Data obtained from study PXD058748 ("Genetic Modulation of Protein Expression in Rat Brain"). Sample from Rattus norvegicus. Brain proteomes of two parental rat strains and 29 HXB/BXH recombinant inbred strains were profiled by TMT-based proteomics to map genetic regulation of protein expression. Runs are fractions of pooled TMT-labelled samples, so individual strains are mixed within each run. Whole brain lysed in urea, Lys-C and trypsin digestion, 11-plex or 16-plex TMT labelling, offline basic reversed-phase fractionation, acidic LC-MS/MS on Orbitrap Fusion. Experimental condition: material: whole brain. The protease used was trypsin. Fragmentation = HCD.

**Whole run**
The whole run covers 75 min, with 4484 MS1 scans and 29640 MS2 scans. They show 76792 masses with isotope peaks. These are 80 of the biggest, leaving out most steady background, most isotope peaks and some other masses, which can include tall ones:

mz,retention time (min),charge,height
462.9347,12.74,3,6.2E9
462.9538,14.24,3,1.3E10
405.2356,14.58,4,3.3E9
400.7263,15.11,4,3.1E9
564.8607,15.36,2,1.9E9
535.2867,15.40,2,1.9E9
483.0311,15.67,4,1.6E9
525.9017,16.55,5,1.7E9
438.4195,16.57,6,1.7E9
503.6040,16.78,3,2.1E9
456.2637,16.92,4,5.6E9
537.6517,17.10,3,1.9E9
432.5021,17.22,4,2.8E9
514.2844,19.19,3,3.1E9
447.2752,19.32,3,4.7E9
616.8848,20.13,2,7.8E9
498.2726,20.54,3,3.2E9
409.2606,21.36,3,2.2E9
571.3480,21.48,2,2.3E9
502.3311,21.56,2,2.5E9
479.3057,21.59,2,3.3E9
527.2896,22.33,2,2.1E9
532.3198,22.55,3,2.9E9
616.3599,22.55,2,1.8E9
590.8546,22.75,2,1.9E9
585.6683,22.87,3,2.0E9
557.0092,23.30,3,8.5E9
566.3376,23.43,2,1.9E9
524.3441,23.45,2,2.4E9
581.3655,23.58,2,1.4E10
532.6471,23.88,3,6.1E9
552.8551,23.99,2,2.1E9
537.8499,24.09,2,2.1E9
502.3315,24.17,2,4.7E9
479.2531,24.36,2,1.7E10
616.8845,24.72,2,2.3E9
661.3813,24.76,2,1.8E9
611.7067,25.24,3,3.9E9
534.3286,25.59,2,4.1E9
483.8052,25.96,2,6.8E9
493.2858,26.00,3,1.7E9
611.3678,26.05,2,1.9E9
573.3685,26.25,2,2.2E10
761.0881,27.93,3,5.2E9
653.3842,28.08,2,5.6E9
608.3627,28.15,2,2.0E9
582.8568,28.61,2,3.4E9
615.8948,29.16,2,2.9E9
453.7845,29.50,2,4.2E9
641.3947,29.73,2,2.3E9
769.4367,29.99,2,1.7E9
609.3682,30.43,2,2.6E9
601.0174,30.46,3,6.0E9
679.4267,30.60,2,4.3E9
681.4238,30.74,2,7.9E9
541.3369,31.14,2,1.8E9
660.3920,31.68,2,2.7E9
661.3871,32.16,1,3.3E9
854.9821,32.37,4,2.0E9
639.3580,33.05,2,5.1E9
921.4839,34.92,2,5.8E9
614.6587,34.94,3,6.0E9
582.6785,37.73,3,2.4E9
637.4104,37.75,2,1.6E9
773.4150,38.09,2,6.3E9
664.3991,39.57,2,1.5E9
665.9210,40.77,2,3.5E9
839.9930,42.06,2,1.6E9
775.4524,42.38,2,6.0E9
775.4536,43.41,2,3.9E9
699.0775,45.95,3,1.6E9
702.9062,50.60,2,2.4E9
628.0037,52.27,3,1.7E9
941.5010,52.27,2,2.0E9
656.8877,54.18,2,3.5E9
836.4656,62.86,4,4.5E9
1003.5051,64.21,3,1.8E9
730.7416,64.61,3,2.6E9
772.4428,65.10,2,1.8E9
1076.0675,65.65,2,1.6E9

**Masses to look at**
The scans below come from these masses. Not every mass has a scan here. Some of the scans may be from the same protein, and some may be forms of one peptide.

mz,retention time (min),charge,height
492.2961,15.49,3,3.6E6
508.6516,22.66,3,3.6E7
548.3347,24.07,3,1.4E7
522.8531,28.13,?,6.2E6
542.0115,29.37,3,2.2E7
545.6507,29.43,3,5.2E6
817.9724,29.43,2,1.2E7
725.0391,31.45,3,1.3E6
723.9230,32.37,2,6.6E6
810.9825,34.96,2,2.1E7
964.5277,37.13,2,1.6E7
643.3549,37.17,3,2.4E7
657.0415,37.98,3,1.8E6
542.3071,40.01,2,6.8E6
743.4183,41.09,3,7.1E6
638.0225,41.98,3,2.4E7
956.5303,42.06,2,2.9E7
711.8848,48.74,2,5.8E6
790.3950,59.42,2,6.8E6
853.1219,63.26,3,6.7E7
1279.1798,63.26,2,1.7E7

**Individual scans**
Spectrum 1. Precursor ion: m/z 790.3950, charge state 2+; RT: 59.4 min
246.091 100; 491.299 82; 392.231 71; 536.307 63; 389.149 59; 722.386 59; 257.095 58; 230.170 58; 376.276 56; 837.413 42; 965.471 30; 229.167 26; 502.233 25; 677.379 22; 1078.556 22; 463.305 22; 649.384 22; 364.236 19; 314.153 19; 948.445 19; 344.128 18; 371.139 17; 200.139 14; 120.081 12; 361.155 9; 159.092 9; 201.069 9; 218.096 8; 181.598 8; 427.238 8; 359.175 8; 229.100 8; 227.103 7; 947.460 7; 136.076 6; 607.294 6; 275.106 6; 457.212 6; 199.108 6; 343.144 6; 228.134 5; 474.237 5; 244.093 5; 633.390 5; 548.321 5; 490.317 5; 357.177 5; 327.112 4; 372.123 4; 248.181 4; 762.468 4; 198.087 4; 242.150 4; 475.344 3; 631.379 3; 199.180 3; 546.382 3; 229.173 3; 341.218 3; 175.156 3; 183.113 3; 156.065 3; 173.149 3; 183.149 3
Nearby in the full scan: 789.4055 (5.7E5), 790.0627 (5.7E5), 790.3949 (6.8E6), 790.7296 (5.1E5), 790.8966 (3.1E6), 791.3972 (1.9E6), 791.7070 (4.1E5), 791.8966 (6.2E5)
Interpreted peaks:
ion	m/z
y1 +K(tmt)	376.28
y2 +C(cam)	536.31
y3 +W	722.39
y4 +D	837.41
y5 +Q	965.47
y6 +L	1078.56
b2 +(ac)-TM	275.11
b3 +N	389.15
b4 +L	502.23
y5-H2O	947.46
y5-NH3	948.45
y5-H2O++	474.24
b2-H2O	257.10
b3-H2O	371.14
b3-NH3	372.12
a3	361.16
int. NL-CO	200.14
int. MN-CO	218.10
int. NL	228.13
int. LQ	242.15
int. QD	244.09
int. MN	246.09
int. NLL	341.22
int. LQD	357.18
int. MNL	359.18
imm. W	159.09
intact tag	230.17
Best match: (ac)-TMNLLQDWC(cam)K(tmt) [99%]
From: PNMA family member 8B (Pnma8b, D3ZQN3)

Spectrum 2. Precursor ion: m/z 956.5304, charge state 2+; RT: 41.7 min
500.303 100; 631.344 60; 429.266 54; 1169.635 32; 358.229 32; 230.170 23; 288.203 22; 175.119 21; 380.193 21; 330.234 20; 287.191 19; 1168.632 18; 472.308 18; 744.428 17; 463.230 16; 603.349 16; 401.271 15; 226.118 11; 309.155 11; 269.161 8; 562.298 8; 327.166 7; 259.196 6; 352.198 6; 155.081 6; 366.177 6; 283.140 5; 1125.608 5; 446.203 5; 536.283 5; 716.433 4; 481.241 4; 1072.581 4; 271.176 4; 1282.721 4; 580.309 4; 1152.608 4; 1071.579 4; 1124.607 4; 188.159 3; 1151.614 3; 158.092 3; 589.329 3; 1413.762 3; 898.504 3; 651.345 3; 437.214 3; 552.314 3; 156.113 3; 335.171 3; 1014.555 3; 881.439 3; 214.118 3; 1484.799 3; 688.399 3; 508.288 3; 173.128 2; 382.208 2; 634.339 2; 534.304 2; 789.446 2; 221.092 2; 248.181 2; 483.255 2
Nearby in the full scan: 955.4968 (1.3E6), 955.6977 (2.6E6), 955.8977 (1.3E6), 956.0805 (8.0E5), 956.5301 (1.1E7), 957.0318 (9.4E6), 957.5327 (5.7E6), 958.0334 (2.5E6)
Interpreted peaks:
ion	m/z
y1 +R	175.12
y2 +I	288.20
y5 +ATE	589.33
y6 +V	688.40
y7 +T	789.45
y9 +PQ	1014.56
y10 +G	1071.58
y11 +P	1168.63
b1 +(tmt)-G	287.19
b2 +A	358.23
b3 +A	429.27
b4 +A	500.30
b5 +M	631.34
b6 +I	744.43
b8 +PG	898.50
y1-NH3	158.09
y2-NH3	271.18
y11-NH3	1151.61
a1	259.20
a2	330.23
a3	401.27
a4	472.31
a5	603.35
a6	716.43
int. PG	155.08
int. AAA	214.12
int. PQ	226.12
int. GPQ	283.14
int. PQT-H2O	309.16
int. PQT	327.17
int. PGPQ	380.19
int. PGPQT	481.24
int. PGPQTV	580.31
intact tag	230.17
y10 13C	1072.58
y11-NH3 13C	1152.61
Best match: (tmt)-GAAAMIPGPQTVATEIR [99%]
From: Isoform L of Band 4.1-like protein 1 (Epb41l1, Q9WTP0-2) (or a close relative)

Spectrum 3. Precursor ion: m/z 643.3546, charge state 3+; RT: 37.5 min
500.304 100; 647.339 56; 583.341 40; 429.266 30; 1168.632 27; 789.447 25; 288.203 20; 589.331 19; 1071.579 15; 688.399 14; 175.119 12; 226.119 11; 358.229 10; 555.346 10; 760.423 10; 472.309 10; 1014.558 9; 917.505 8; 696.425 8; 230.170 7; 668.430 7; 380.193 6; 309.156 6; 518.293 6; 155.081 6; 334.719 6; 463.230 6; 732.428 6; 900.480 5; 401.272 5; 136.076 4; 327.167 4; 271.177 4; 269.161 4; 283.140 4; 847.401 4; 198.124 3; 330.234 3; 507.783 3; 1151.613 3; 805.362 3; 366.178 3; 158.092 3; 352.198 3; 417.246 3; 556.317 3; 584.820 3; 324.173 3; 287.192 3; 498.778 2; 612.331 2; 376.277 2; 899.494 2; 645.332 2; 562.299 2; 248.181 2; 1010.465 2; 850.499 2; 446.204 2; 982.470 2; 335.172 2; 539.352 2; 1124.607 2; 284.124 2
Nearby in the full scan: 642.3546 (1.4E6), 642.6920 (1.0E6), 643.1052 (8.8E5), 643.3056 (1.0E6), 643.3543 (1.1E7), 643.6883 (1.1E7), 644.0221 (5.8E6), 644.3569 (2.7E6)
Against scan 2, the neutral mass is about 16.00 Da heavier. Shared peaks include that scan's y1, y2, y5, y6, y7, y9, y10 and y11. Moved by the same mass: scan 2's b5 to 647.34, b6 to 760.42.
Interpreted peaks:
ion	m/z
y1 +R	175.12
y2 +I	288.20
y3 +E	417.25
y4 +T	518.29
y5 +A	589.33
y6 +V	688.40
y7 +T	789.45
y8 +Q	917.51
y9 +P	1014.56
y9++	507.78
y10 +G	1071.58
y11 +P	1168.63
y11++	584.82
b1 +(tmt)-G	287.19
b2 +A	358.23
b3 +A	429.27
b4 +A	500.30
b5 +M(ox)	647.34
b6 +I	760.42
y1-NH3	158.09
y2-NH3	271.18
y8-H2O	899.49
y8-NH3	900.48
y9-H2O++	498.78
y11-NH3	1151.61
b5-CH4SO	583.34
b6-CH4SO	696.43
b8-CH4SO	850.50
a2	330.23
a3	401.27
a4	472.31
a6	732.43
int. PG	155.08
int. PQ-CO	198.12
int. PQ	226.12
int. GPQ	283.14
int. PQT-H2O	309.16
int. PQT	327.17
int. PGPQ	380.19
intact tag	230.17
Best match: (tmt)-GAAAM(ox)IPGPQTVATEIR [99%]
From: Isoform L of Band 4.1-like protein 1 (Epb41l1, Q9WTP0-2) (or a close relative)

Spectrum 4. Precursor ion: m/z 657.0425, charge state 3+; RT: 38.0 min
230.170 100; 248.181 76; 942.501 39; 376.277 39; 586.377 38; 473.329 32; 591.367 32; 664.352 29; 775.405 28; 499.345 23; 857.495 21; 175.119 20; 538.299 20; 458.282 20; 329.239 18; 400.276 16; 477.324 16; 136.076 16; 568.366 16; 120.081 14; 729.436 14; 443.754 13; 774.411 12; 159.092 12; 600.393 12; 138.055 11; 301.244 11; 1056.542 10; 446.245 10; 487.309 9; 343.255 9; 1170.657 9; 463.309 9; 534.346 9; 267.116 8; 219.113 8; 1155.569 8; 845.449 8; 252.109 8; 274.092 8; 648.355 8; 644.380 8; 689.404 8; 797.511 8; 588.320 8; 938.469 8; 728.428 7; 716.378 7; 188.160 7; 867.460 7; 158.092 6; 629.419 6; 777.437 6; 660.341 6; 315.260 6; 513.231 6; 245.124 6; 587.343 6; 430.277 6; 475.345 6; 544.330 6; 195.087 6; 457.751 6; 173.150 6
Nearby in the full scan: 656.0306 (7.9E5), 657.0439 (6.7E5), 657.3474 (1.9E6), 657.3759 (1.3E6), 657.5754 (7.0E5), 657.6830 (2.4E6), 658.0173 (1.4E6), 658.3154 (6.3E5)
Interpreted peaks:
ion	m/z
y1 +K(tmt)	376.28
y2 +S	463.31
y3 +A	534.35
y4 +G	591.37
y5 +H	728.43
b1 +(tmt)-V	329.24
b3 +GT	487.31
b4 +L	600.39
b5 +E	729.44
b6 +Q	857.50
b9 +LAE	1170.66
a1	301.24
intact tag	230.17
Best match: (tmt)-VGTLEQLAEAHGASK(tmt) [99%]
From: FYVE and coiled-coil domain-containing protein 1 (Fyco1, D3Z9D2)

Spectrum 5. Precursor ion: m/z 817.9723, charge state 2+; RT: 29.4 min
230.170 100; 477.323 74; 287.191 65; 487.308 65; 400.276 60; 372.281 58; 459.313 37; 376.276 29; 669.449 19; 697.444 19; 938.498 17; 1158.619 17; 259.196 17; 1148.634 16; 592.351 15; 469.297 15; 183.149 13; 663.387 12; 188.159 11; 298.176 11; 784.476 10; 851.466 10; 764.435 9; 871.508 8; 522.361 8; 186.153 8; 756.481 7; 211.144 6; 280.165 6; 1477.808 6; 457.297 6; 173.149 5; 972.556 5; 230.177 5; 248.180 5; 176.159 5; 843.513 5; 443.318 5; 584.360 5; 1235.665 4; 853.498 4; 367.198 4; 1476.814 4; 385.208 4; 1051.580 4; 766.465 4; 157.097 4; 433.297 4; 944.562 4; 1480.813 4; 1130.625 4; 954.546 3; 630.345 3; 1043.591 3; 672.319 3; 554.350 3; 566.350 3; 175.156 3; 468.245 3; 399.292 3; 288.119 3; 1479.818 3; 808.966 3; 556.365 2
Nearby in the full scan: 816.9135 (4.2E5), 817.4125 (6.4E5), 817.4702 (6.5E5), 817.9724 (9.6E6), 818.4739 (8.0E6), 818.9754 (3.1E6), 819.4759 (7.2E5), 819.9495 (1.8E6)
Interpreted peaks:
ion	m/z
y1 +K(tmt)	376.28
y2 +T	477.32
y3 +D	592.35
y4 +A	663.39
y5 +T	764.44
y6 +S	851.47
y7 +S	938.50
y8 +L	1051.58
y9 +P	1148.63
y10 +S	1235.67
b1 +(tmt)-G	287.19
b2 +L	400.28
b3 +S	487.31
b4 +P	584.36
b5 +L	697.44
b6 +S	784.48
b7 +S	871.51
b8 +T	972.56
b9 +A	1043.59
b10 +D	1158.62
y9-H2O	1130.63
b3-H2O	469.30
b4-H2O	566.35
b6-H2O	766.47
b7-H2O	853.50
b8-H2O	954.55
a1	259.20
a2	372.28
a3	459.31
a4	556.37
a5	669.45
a6	756.48
a7	843.51
a8	944.56
p-H2O++	808.97
int. PL-CO	183.15
int. PL	211.14
int. LSP-H2O	280.17
int. TAD	288.12
int. LSP	298.18
int. SPLS	385.21
intact tag	230.17
Best match: (tmt)-GLSPLSSTADTK(tmt) [99%]
From: Apoptotic chromatin condensation inducer in the nucleus (Acin1, E9PST5)

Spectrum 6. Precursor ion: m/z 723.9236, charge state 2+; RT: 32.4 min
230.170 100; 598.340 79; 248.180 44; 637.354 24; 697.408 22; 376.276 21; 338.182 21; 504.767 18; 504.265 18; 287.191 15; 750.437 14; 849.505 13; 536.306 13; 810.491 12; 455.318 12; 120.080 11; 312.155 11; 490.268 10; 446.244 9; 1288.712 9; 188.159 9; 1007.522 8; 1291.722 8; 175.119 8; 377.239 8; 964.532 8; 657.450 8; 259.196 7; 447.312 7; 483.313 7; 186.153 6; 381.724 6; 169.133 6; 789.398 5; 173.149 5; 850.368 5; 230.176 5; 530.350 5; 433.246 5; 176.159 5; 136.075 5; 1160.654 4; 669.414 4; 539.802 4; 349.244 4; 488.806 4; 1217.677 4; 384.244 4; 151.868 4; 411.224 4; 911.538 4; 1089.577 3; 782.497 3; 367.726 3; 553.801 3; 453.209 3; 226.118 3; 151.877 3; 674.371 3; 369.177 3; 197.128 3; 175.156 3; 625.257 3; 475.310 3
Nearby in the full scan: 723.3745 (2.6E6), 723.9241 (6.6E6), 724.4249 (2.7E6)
Interpreted peaks:
ion	m/z
y1 +K(tmt)	376.28
y2 +C(cam)	536.31
y3 +T	637.35
y4 +I	750.44
y5 +V	849.51
y6 +D	964.53
y8 +PV	1160.65
b1 +(tmt)-G	287.19
b2 +P	384.24
b3 +V	483.31
b4 +D	598.34
b5 +V	697.41
b6 +I	810.49
b7 +T	911.54
a1	259.20
a3	455.32
a5	669.41
a6	782.50
int. PVD	312.16
int. PVDV	411.22
intact tag	230.17
Best match: (tmt)-GPVDVITC(cam)K(tmt) [99%]
From: Plexin C1 (Plxnc1, A0A8I5ZKT8)

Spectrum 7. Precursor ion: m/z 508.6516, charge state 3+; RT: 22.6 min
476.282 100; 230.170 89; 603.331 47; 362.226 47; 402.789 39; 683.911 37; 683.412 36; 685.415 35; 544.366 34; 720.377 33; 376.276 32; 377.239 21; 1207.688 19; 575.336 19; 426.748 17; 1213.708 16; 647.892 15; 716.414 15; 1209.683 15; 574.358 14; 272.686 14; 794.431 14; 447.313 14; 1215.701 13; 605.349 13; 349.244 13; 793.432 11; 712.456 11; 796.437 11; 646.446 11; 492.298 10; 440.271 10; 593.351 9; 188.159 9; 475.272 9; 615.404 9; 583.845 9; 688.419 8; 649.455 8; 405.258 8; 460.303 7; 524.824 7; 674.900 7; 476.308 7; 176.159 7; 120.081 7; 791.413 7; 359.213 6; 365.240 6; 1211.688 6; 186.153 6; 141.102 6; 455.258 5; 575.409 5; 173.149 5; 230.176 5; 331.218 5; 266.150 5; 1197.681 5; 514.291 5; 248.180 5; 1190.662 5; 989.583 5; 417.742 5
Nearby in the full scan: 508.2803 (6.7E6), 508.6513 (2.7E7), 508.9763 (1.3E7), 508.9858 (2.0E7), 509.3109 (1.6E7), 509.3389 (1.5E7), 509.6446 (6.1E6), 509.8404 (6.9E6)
Interpreted peaks:
ion	m/z
y1 +K(tmt)	376.28
y3++ +AK(tmt)	402.79
y4++ +D	460.30
y5++ +E	524.82
y6++ +V	574.36
b1 +(tmt)-F	377.24
b2 +V	476.31
b3 +E	605.35
b4 +D	720.38
b5 +A	791.41
a1	349.24
imm. F	120.08
intact tag	230.17
Best match: (tmt)-FVEDAK(tmt)K(tmt) [99%]
From: Carbonyl reductase (NADPH) (O08559)

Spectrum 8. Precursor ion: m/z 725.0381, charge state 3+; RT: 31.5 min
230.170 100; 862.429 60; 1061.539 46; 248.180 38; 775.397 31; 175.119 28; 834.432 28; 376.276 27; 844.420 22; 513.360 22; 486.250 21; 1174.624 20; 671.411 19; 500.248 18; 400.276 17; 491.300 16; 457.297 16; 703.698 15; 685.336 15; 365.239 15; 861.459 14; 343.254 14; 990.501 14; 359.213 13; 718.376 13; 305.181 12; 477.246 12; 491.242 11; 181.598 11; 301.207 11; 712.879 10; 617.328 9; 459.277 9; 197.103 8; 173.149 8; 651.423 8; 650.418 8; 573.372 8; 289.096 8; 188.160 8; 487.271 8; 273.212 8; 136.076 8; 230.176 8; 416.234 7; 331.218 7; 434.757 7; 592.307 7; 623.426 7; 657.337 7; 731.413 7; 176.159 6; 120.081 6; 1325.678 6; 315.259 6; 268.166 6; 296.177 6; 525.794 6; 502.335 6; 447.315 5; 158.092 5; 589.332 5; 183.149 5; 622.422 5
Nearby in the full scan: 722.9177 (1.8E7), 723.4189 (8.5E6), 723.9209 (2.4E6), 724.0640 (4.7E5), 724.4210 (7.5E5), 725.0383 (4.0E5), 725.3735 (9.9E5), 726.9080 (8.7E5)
Interpreted peaks:
ion	m/z
y1 +R	175.12
y4 +TLL	502.34
y5 +A	573.37
y7 +C(cam)Q	861.46
y8 +E	990.50
y9 +A	1061.54
y10 +L	1174.62
b1 +(tmt)-L	343.25
b2 +N	457.30
b3 +C(cam)	617.33
b4 +T	718.38
b5 +G	775.40
b6 +S	862.43
b7++ +H	500.25
b9++ +LA	592.31
y1-NH3	158.09
b6-H2O	844.42
b7-H2O++	491.24
a1	315.26
a3	589.33
a6	834.43
intact tag	230.17
Best match: (tmt)-LNC(cam)TGSHLAEC(cam)QATLLR [99%]
From: FYVE and coiled-coil domain-containing protein 1 (Fyco1, D3Z9D2)

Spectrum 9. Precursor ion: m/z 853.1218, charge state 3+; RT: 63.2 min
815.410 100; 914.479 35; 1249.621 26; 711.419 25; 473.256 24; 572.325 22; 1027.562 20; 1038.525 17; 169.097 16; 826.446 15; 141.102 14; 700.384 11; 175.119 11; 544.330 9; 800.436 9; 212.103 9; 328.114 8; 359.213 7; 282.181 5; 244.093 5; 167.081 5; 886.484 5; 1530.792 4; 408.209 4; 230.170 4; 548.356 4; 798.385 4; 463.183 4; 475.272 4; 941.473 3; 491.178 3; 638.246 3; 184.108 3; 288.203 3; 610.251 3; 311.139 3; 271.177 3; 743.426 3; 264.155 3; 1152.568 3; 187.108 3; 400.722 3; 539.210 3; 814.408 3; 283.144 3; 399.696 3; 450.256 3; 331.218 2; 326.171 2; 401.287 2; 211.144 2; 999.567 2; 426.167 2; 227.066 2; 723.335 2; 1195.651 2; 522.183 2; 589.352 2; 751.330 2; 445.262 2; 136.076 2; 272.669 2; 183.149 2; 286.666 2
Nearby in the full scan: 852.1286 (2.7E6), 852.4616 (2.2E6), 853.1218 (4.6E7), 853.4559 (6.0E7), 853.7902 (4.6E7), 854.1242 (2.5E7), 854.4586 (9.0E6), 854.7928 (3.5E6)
Interpreted peaks:
ion	m/z
y1 +R	175.12
y2 +L	288.20
y3 +L	401.29
y4 +F	548.36
y5 +Y	711.42
y6 +D	826.45
y7 +D	941.47
y8 +P	1038.53
y9 +N	1152.57
y10 +P	1249.62
y13 +PAL	1530.79
b1 +(tmt)-E	359.21
b2 +N	473.26
b3 +V	572.33
b4 +Q	700.38
b5 +D	815.41
b6 +V	914.48
b7 +L	1027.56
b9 +PA	1195.65
y2-NH3	271.18
b5-NH3	798.39
a1	331.22
a2	445.26
a3	544.33
a6	886.48
a7	999.57
int. PA-CO	141.10
int. PA	169.10
int. LP-CO	183.15
int. PN-CO	184.11
int. LP	211.14
int. PN	212.10
int. QD	244.09
int. LPA	282.18
int. YF-CO	283.14
int. YF	311.14
int. PDD	328.11
int. DYF	426.17
int. PDDY	491.18
int. PNPDD	539.21
int. PDDYF	638.25
int. PDDYFL	751.33
imm. Y	136.08
intact tag	230.17
Best match: (tmt)-ENVQDVLPALPNPDDYFLLR [99%]
From: SEC14-like protein 2 (Sec14l2, Q99MS0) (or a close relative)

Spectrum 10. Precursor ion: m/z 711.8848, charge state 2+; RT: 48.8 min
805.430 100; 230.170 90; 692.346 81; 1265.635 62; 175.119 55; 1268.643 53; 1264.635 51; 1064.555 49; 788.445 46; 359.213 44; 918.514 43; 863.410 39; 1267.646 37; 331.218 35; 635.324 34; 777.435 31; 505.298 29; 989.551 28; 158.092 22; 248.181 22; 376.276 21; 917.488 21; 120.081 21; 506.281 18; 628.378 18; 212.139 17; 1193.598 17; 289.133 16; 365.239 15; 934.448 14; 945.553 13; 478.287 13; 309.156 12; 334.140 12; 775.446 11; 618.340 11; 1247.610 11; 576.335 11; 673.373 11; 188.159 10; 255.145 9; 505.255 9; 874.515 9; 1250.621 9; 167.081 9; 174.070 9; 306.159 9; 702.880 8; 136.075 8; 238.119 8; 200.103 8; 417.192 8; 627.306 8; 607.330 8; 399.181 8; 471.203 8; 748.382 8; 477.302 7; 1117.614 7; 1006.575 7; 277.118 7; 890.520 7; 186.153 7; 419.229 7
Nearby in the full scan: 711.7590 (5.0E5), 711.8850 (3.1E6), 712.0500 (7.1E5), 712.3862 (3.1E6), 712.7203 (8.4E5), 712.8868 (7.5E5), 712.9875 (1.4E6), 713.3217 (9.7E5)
Interpreted peaks:
ion	m/z
y1 +R	175.12
y2 +M	306.16
y4 +AQ	505.26
y5 +L	618.34
y7 +GL	788.45
y8 +E	917.49
y9 +F	1064.56
b1 +(tmt)-E	359.21
b2 +F	506.28
b3 +E	635.32
b4 +G	692.35
b5 +L	805.43
b6 +L	918.51
b7 +A	989.55
b8 +Q	1117.61
y1-NH3	158.09
y2-NH3	289.13
y3-NH3	417.19
a1	331.22
a2	478.29
a3	607.33
a5	777.44
a6	890.52
p-H2O++	702.88
int. AQ	200.10
int. FE	277.12
int. FEG	334.14
imm. F	120.08
intact tag	230.17
Best match: (tmt)-EFEGLLAQMR [99%]
From: LIM and calponin homology domains 1 (Limch1, A0A8I5XVC5)

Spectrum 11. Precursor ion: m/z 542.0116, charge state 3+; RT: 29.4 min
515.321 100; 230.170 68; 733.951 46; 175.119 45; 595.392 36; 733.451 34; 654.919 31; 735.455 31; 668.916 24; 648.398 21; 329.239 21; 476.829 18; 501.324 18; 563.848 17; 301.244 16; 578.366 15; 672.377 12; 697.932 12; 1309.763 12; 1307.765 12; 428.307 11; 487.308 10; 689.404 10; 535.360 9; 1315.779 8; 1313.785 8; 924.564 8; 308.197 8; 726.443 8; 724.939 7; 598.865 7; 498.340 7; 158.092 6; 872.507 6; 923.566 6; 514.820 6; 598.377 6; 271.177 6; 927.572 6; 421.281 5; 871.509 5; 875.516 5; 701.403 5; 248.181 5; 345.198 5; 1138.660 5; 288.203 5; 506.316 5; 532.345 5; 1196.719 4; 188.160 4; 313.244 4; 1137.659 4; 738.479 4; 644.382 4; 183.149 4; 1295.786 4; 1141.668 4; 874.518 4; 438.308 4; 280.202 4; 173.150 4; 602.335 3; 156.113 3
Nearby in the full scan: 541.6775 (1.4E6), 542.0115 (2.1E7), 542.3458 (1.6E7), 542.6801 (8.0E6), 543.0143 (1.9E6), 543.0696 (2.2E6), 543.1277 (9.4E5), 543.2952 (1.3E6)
Interpreted peaks:
ion	m/z
y1 +R	175.12
y2 +I	288.20
y4 +PI	498.34
y5 +P	595.39
y6++ +K(tmt)	476.83
y8 +DE	1196.72
y8++	598.87
y9 +V	1295.79
y9++	648.40
b1 +(tmt)-V	329.24
b2 +V	428.31
b4 +DE	672.38
b5++ +K(tmt)	515.32
b6++ +P	563.85
b8++ +PI	668.92
y1-NH3	158.09
y2-NH3	271.18
y5-NH3	578.37
y7-H2O++	532.35
b5-H2O++	506.32
a1	301.24
a4	644.38
int. PPI	308.20
int. PPII	421.28
int. EK(tmt)	487.31
int. DEK(tmt)	602.34
int. VDEK(tmt)	701.40
intact tag	230.17
Best match: (tmt)-VVDEK(tmt)PPIIR [99%]
From: Apoptotic chromatin condensation inducer in the nucleus (Acin1, E9PST5)

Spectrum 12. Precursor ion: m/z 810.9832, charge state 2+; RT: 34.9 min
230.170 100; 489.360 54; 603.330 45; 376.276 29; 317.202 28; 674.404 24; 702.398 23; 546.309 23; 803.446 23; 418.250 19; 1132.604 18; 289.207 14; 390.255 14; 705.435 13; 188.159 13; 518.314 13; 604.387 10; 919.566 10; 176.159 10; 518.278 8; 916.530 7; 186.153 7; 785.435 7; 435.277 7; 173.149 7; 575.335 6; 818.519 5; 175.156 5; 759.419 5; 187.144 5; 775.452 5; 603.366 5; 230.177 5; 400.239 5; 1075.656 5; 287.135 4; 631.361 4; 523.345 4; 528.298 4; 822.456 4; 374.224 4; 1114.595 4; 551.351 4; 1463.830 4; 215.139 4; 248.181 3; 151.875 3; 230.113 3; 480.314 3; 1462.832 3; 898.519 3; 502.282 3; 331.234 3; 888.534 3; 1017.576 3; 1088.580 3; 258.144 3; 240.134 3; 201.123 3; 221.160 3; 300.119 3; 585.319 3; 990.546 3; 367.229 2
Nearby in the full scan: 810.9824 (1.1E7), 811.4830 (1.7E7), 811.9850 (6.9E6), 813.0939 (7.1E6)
Interpreted peaks:
ion	m/z
y1 +K(tmt)	376.28
y2 +L	489.36
y3 +D	604.39
y4 +T	705.44
y5 +L	818.52
y6 +T	919.57
y8 +GV	1075.66
b1 +(tmt)-S	317.20
b2 +T	418.25
b3 +Q	546.31
b4 +G	603.33
b5 +V	702.40
b6 +T	803.45
b7 +L	916.53
b8 +T	1017.58
b9 +D	1132.60
b2-H2O	400.24
b3-H2O	528.30
b4-H2O	585.32
b6-H2O	785.44
b7-H2O	898.52
b9-H2O	1114.60
a1	289.21
a2	390.26
a3	518.31
a4	575.34
a5	674.40
a6	775.45
a7	888.53
int. TL-CO	187.14
int. VT	201.12
int. TL	215.14
int. TQ	230.11
int. GVT-H2O	240.13
int. GVT	258.14
int. TQG	287.14
intact tag	230.17
Best match: (tmt)-STQGVTLTDLK(tmt) [99%]
From: Protein phosphatase 1 regulatory subunit (Ppp1r12c, A0A0G2K4R1)
Likely also present: (tmt)-SSGGLPAPSDFK(tmt) (2+), giving b4 518.28, y2 523.35, b5 631.36, y5 822.46, y7 990.55

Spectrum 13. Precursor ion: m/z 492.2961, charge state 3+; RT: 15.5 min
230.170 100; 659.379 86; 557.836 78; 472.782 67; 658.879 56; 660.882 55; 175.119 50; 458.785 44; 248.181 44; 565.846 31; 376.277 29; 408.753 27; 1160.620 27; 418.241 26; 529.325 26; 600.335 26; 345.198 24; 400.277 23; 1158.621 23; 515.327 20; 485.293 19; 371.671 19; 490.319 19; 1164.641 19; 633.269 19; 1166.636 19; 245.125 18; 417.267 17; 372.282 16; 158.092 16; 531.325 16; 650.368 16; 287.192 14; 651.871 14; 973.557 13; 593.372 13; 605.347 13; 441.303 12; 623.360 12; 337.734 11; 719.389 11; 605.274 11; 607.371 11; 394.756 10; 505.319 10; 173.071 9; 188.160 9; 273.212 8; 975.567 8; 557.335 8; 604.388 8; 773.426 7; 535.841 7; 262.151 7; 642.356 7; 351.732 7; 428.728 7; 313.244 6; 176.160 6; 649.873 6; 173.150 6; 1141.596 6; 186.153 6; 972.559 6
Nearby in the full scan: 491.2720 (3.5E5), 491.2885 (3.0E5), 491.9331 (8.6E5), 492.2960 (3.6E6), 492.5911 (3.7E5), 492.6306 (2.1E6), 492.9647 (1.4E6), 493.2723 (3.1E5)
Interpreted peaks:
ion	m/z
y1 +R	175.12
y2 +S	262.15
y4 +GV	418.24
y5 +L	531.33
y6 +Q	659.38
y7 +N	773.43
y8++ +K(tmt)	565.85
b1 +(tmt)-D	345.20
b2++ +K(tmt)	351.73
b3++ +N	408.75
b4++ +Q	472.78
b5++ +L	529.33
b6++ +G	557.84
b7++ +V	607.37
y1-NH3	158.09
y2-NH3	245.13
y6-NH3	642.36
y8-NH3++	557.34
intact tag	230.17
Best match: (tmt)-DK(tmt)NQLGVSR [99%]
From: BRD3 opposite strand (Brd3os, A0ABK0LIF6)

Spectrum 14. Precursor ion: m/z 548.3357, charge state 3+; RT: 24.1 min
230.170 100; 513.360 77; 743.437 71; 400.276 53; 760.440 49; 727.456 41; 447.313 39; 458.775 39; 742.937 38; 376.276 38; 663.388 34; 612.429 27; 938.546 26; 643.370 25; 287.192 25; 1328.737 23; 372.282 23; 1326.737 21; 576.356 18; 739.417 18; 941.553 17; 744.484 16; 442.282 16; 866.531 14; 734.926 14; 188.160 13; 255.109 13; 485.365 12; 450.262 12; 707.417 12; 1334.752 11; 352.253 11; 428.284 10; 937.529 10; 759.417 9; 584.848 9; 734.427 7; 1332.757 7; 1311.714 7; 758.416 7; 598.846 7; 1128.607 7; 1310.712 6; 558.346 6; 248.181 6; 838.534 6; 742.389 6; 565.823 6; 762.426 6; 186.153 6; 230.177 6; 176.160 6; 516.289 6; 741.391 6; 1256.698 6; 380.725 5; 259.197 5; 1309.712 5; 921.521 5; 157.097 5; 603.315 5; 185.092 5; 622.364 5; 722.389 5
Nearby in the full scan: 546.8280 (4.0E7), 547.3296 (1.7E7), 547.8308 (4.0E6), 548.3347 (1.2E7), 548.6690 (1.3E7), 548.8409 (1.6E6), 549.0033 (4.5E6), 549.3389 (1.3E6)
Interpreted peaks:
ion	m/z
y1 +K(tmt)	376.28
y2 +A	447.31
y3 +E	576.36
y4 +S	663.39
y5 +P	760.44
y5++	380.73
y6++ +R	458.78
y7++ +D	516.29
y8++ +V	565.82
y9++ +L	622.36
b1 +(tmt)-G	287.19
b2 +L	400.28
b3 +L	513.36
b4 +V	612.43
b5 +D	727.46
b6++ +R	442.28
b9++ +PSE	598.85
y3-H2O	558.35
y6-NH3++	450.26
b6-NH3	866.53
a1	259.20
a2	372.28
a3	485.37
int. PS-CO	157.10
int. PS	185.09
intact tag	230.17
Best match: (tmt)-GLLVDRPSEAK(tmt) [99%]
From: Apoptotic chromatin condensation inducer in the nucleus (Acin1, E9PST5)

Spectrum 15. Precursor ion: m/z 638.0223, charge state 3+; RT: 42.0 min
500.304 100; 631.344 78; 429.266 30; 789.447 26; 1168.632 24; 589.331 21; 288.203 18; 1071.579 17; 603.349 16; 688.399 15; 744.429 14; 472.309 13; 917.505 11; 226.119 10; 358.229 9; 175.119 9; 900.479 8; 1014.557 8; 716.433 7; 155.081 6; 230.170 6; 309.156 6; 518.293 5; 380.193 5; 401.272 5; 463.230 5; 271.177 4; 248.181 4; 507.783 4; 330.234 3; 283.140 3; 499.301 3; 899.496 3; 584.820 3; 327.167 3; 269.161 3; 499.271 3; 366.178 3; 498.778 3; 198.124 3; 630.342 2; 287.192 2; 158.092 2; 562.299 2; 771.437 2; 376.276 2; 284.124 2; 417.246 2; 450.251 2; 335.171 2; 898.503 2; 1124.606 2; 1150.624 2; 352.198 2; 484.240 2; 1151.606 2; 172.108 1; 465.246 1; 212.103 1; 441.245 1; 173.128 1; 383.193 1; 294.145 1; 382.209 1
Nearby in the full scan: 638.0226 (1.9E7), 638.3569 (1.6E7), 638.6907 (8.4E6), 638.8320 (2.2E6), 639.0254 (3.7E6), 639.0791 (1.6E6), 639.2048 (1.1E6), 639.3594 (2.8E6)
Same neutral mass as scan 2, in a different charge state and at about the same time. Shared peaks include scan 2's y1, y2, y5, y6, y7, y9, y10 and y11.
Interpreted peaks:
ion	m/z
y1 +R	175.12
y2 +I	288.20
y3 +E	417.25
y4 +T	518.29
y5 +A	589.33
y6 +V	688.40
y7 +T	789.45
y8 +Q	917.51
y9 +P	1014.56
y9++	507.78
y10 +G	1071.58
y11 +P	1168.63
y11++	584.82
b1 +(tmt)-G	287.19
b2 +A	358.23
b3 +A	429.27
b4 +A	500.30
b5 +M	631.34
b6 +I	744.43
b8 +PG	898.50
y1-NH3	158.09
y2-NH3	271.18
y7-H2O	771.44
y8-H2O	899.50
y8-NH3	900.48
y8-H2O++	450.25
y9-H2O++	498.78
y9-NH3++	499.27
y11-H2O	1150.62
y11-NH3	1151.61
a2	330.23
a3	401.27
a4	472.31
a5	603.35
a6	716.43
int. PG	155.08
int. PQ-CO	198.12
int. PQ	226.12
int. GPQ	283.14
int. PQT-H2O	309.16
int. PQT	327.17
int. PGPQ	380.19
intact tag	230.17
Best match: (tmt)-GAAAMIPGPQTVATEIR [99%]
From: Isoform L of Band 4.1-like protein 1 (Epb41l1, Q9WTP0-2) (or a close relative)

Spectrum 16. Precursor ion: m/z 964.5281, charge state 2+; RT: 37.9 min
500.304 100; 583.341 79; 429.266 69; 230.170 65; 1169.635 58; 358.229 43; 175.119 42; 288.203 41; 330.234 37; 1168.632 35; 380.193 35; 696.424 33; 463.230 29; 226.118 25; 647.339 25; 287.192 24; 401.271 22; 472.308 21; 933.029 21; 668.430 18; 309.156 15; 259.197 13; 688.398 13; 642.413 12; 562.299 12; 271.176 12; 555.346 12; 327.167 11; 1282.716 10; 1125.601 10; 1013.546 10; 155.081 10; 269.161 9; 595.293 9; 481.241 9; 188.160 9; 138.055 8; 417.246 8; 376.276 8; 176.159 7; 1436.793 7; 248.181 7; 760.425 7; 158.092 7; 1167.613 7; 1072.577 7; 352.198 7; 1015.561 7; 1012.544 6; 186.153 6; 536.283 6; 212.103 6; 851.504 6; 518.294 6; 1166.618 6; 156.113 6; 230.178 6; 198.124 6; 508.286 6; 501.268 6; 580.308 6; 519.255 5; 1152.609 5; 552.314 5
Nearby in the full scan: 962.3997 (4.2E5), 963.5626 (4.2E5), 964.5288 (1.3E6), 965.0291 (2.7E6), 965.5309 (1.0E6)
The same neutral mass as scan 3, in a different charge state and at about the same time. Recurring here: that scan's b5, b6, y1, y2, y3, y4, y6 and y11.
Interpreted peaks:
ion	m/z
y1 +R	175.12
y2 +I	288.20
y3 +E	417.25
y4 +T	518.29
y6 +VA	688.40
y11	1168.63
b1 +(tmt)-G	287.19
b2 +A	358.23
b3 +A	429.27
b4 +A	500.30
b5 +M(ox)	647.34
b6 +I	760.43
y1-NH3	158.09
y2-NH3	271.18
y4-NH3	501.27
b5-CH4SO	583.34
b6-CH4SO	696.42
a1	259.20
a2	330.23
a3	401.27
a4	472.31
int. PG	155.08
int. PQ-CO	198.12
int. PQ	226.12
int. PQT-H2O	309.16
int. PQT	327.17
int. PGPQ	380.19
int. PGPQT	481.24
int. PGPQTV	580.31
intact tag	230.17
Best match: (tmt)-GAAAM(ox)IPGPQTVATEIR [99%]
From: Isoform L of Band 4.1-like protein 1 (Epb41l1, Q9WTP0-2) (or a close relative)

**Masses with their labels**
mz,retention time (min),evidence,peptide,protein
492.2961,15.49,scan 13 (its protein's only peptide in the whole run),(tmt)-DK(tmt)NQLGVSR,Brd3os (rests on one peptide)
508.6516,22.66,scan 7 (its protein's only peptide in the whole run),(tmt)-FVEDAK(tmt)K(tmt),Carbonyl reductase (NADPH) (O08559) (rests on one peptide)
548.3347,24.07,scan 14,(tmt)-GLLVDRPSEAK(tmt),Acin1
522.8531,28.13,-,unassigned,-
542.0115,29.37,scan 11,(tmt)-VVDEK(tmt)PPIIR,Acin1
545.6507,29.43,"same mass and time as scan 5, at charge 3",(tmt)-GLSPLSSTADTK(tmt),Acin1
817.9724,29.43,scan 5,(tmt)-GLSPLSSTADTK(tmt),Acin1
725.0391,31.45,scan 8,(tmt)-LNC(cam)TGSHLAEC(cam)QATLLR,Fyco1
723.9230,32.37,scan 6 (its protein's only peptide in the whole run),(tmt)-GPVDVITC(cam)K(tmt),Plxnc1 (rests on one peptide)
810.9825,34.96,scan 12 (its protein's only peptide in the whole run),(tmt)-STQGVTLTDLK(tmt),Ppp1r12c (rests on one peptide)
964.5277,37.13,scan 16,(tmt)-GAAAM(ox)IPGPQTVATEIR,Epb41l1 (or a close relative)
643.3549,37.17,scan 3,(tmt)-GAAAM(ox)IPGPQTVATEIR,Epb41l1 (or a close relative)
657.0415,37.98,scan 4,(tmt)-VGTLEQLAEAHGASK(tmt),Fyco1
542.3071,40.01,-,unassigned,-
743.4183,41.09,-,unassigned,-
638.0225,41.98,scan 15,(tmt)-GAAAMIPGPQTVATEIR,Epb41l1 (or a close relative)
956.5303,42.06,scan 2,(tmt)-GAAAMIPGPQTVATEIR,Epb41l1 (or a close relative)
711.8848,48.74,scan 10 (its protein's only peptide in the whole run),(tmt)-EFEGLLAQMR,Limch1 (rests on one peptide)
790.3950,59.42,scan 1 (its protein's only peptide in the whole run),(ac)-TMNLLQDWC(cam)K(tmt),Pnma8b (rests on one peptide)
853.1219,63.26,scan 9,(tmt)-ENVQDVLPALPNPDDYFLLR,Sec14l2 (or a close relative)
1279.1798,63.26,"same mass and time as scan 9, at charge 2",(tmt)-ENVQDVLPALPNPDDYFLLR,Sec14l2 (or a close relative)

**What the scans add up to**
- Scans 4 and 8: 2 peptides of FYVE and coiled-coil domain-containing protein 1 (Fyco1, D3Z9D2). These scans cover residues 540-554 and 1033-1049 of its 1451 residues.
- Scans 5, 11 and 14: 3 peptides of Apoptotic chromatin condensation inducer in the nucleus (Acin1, E9PST5). These scans cover residues 320-329, 477-488 and 1097-1107 of its 1339 residues.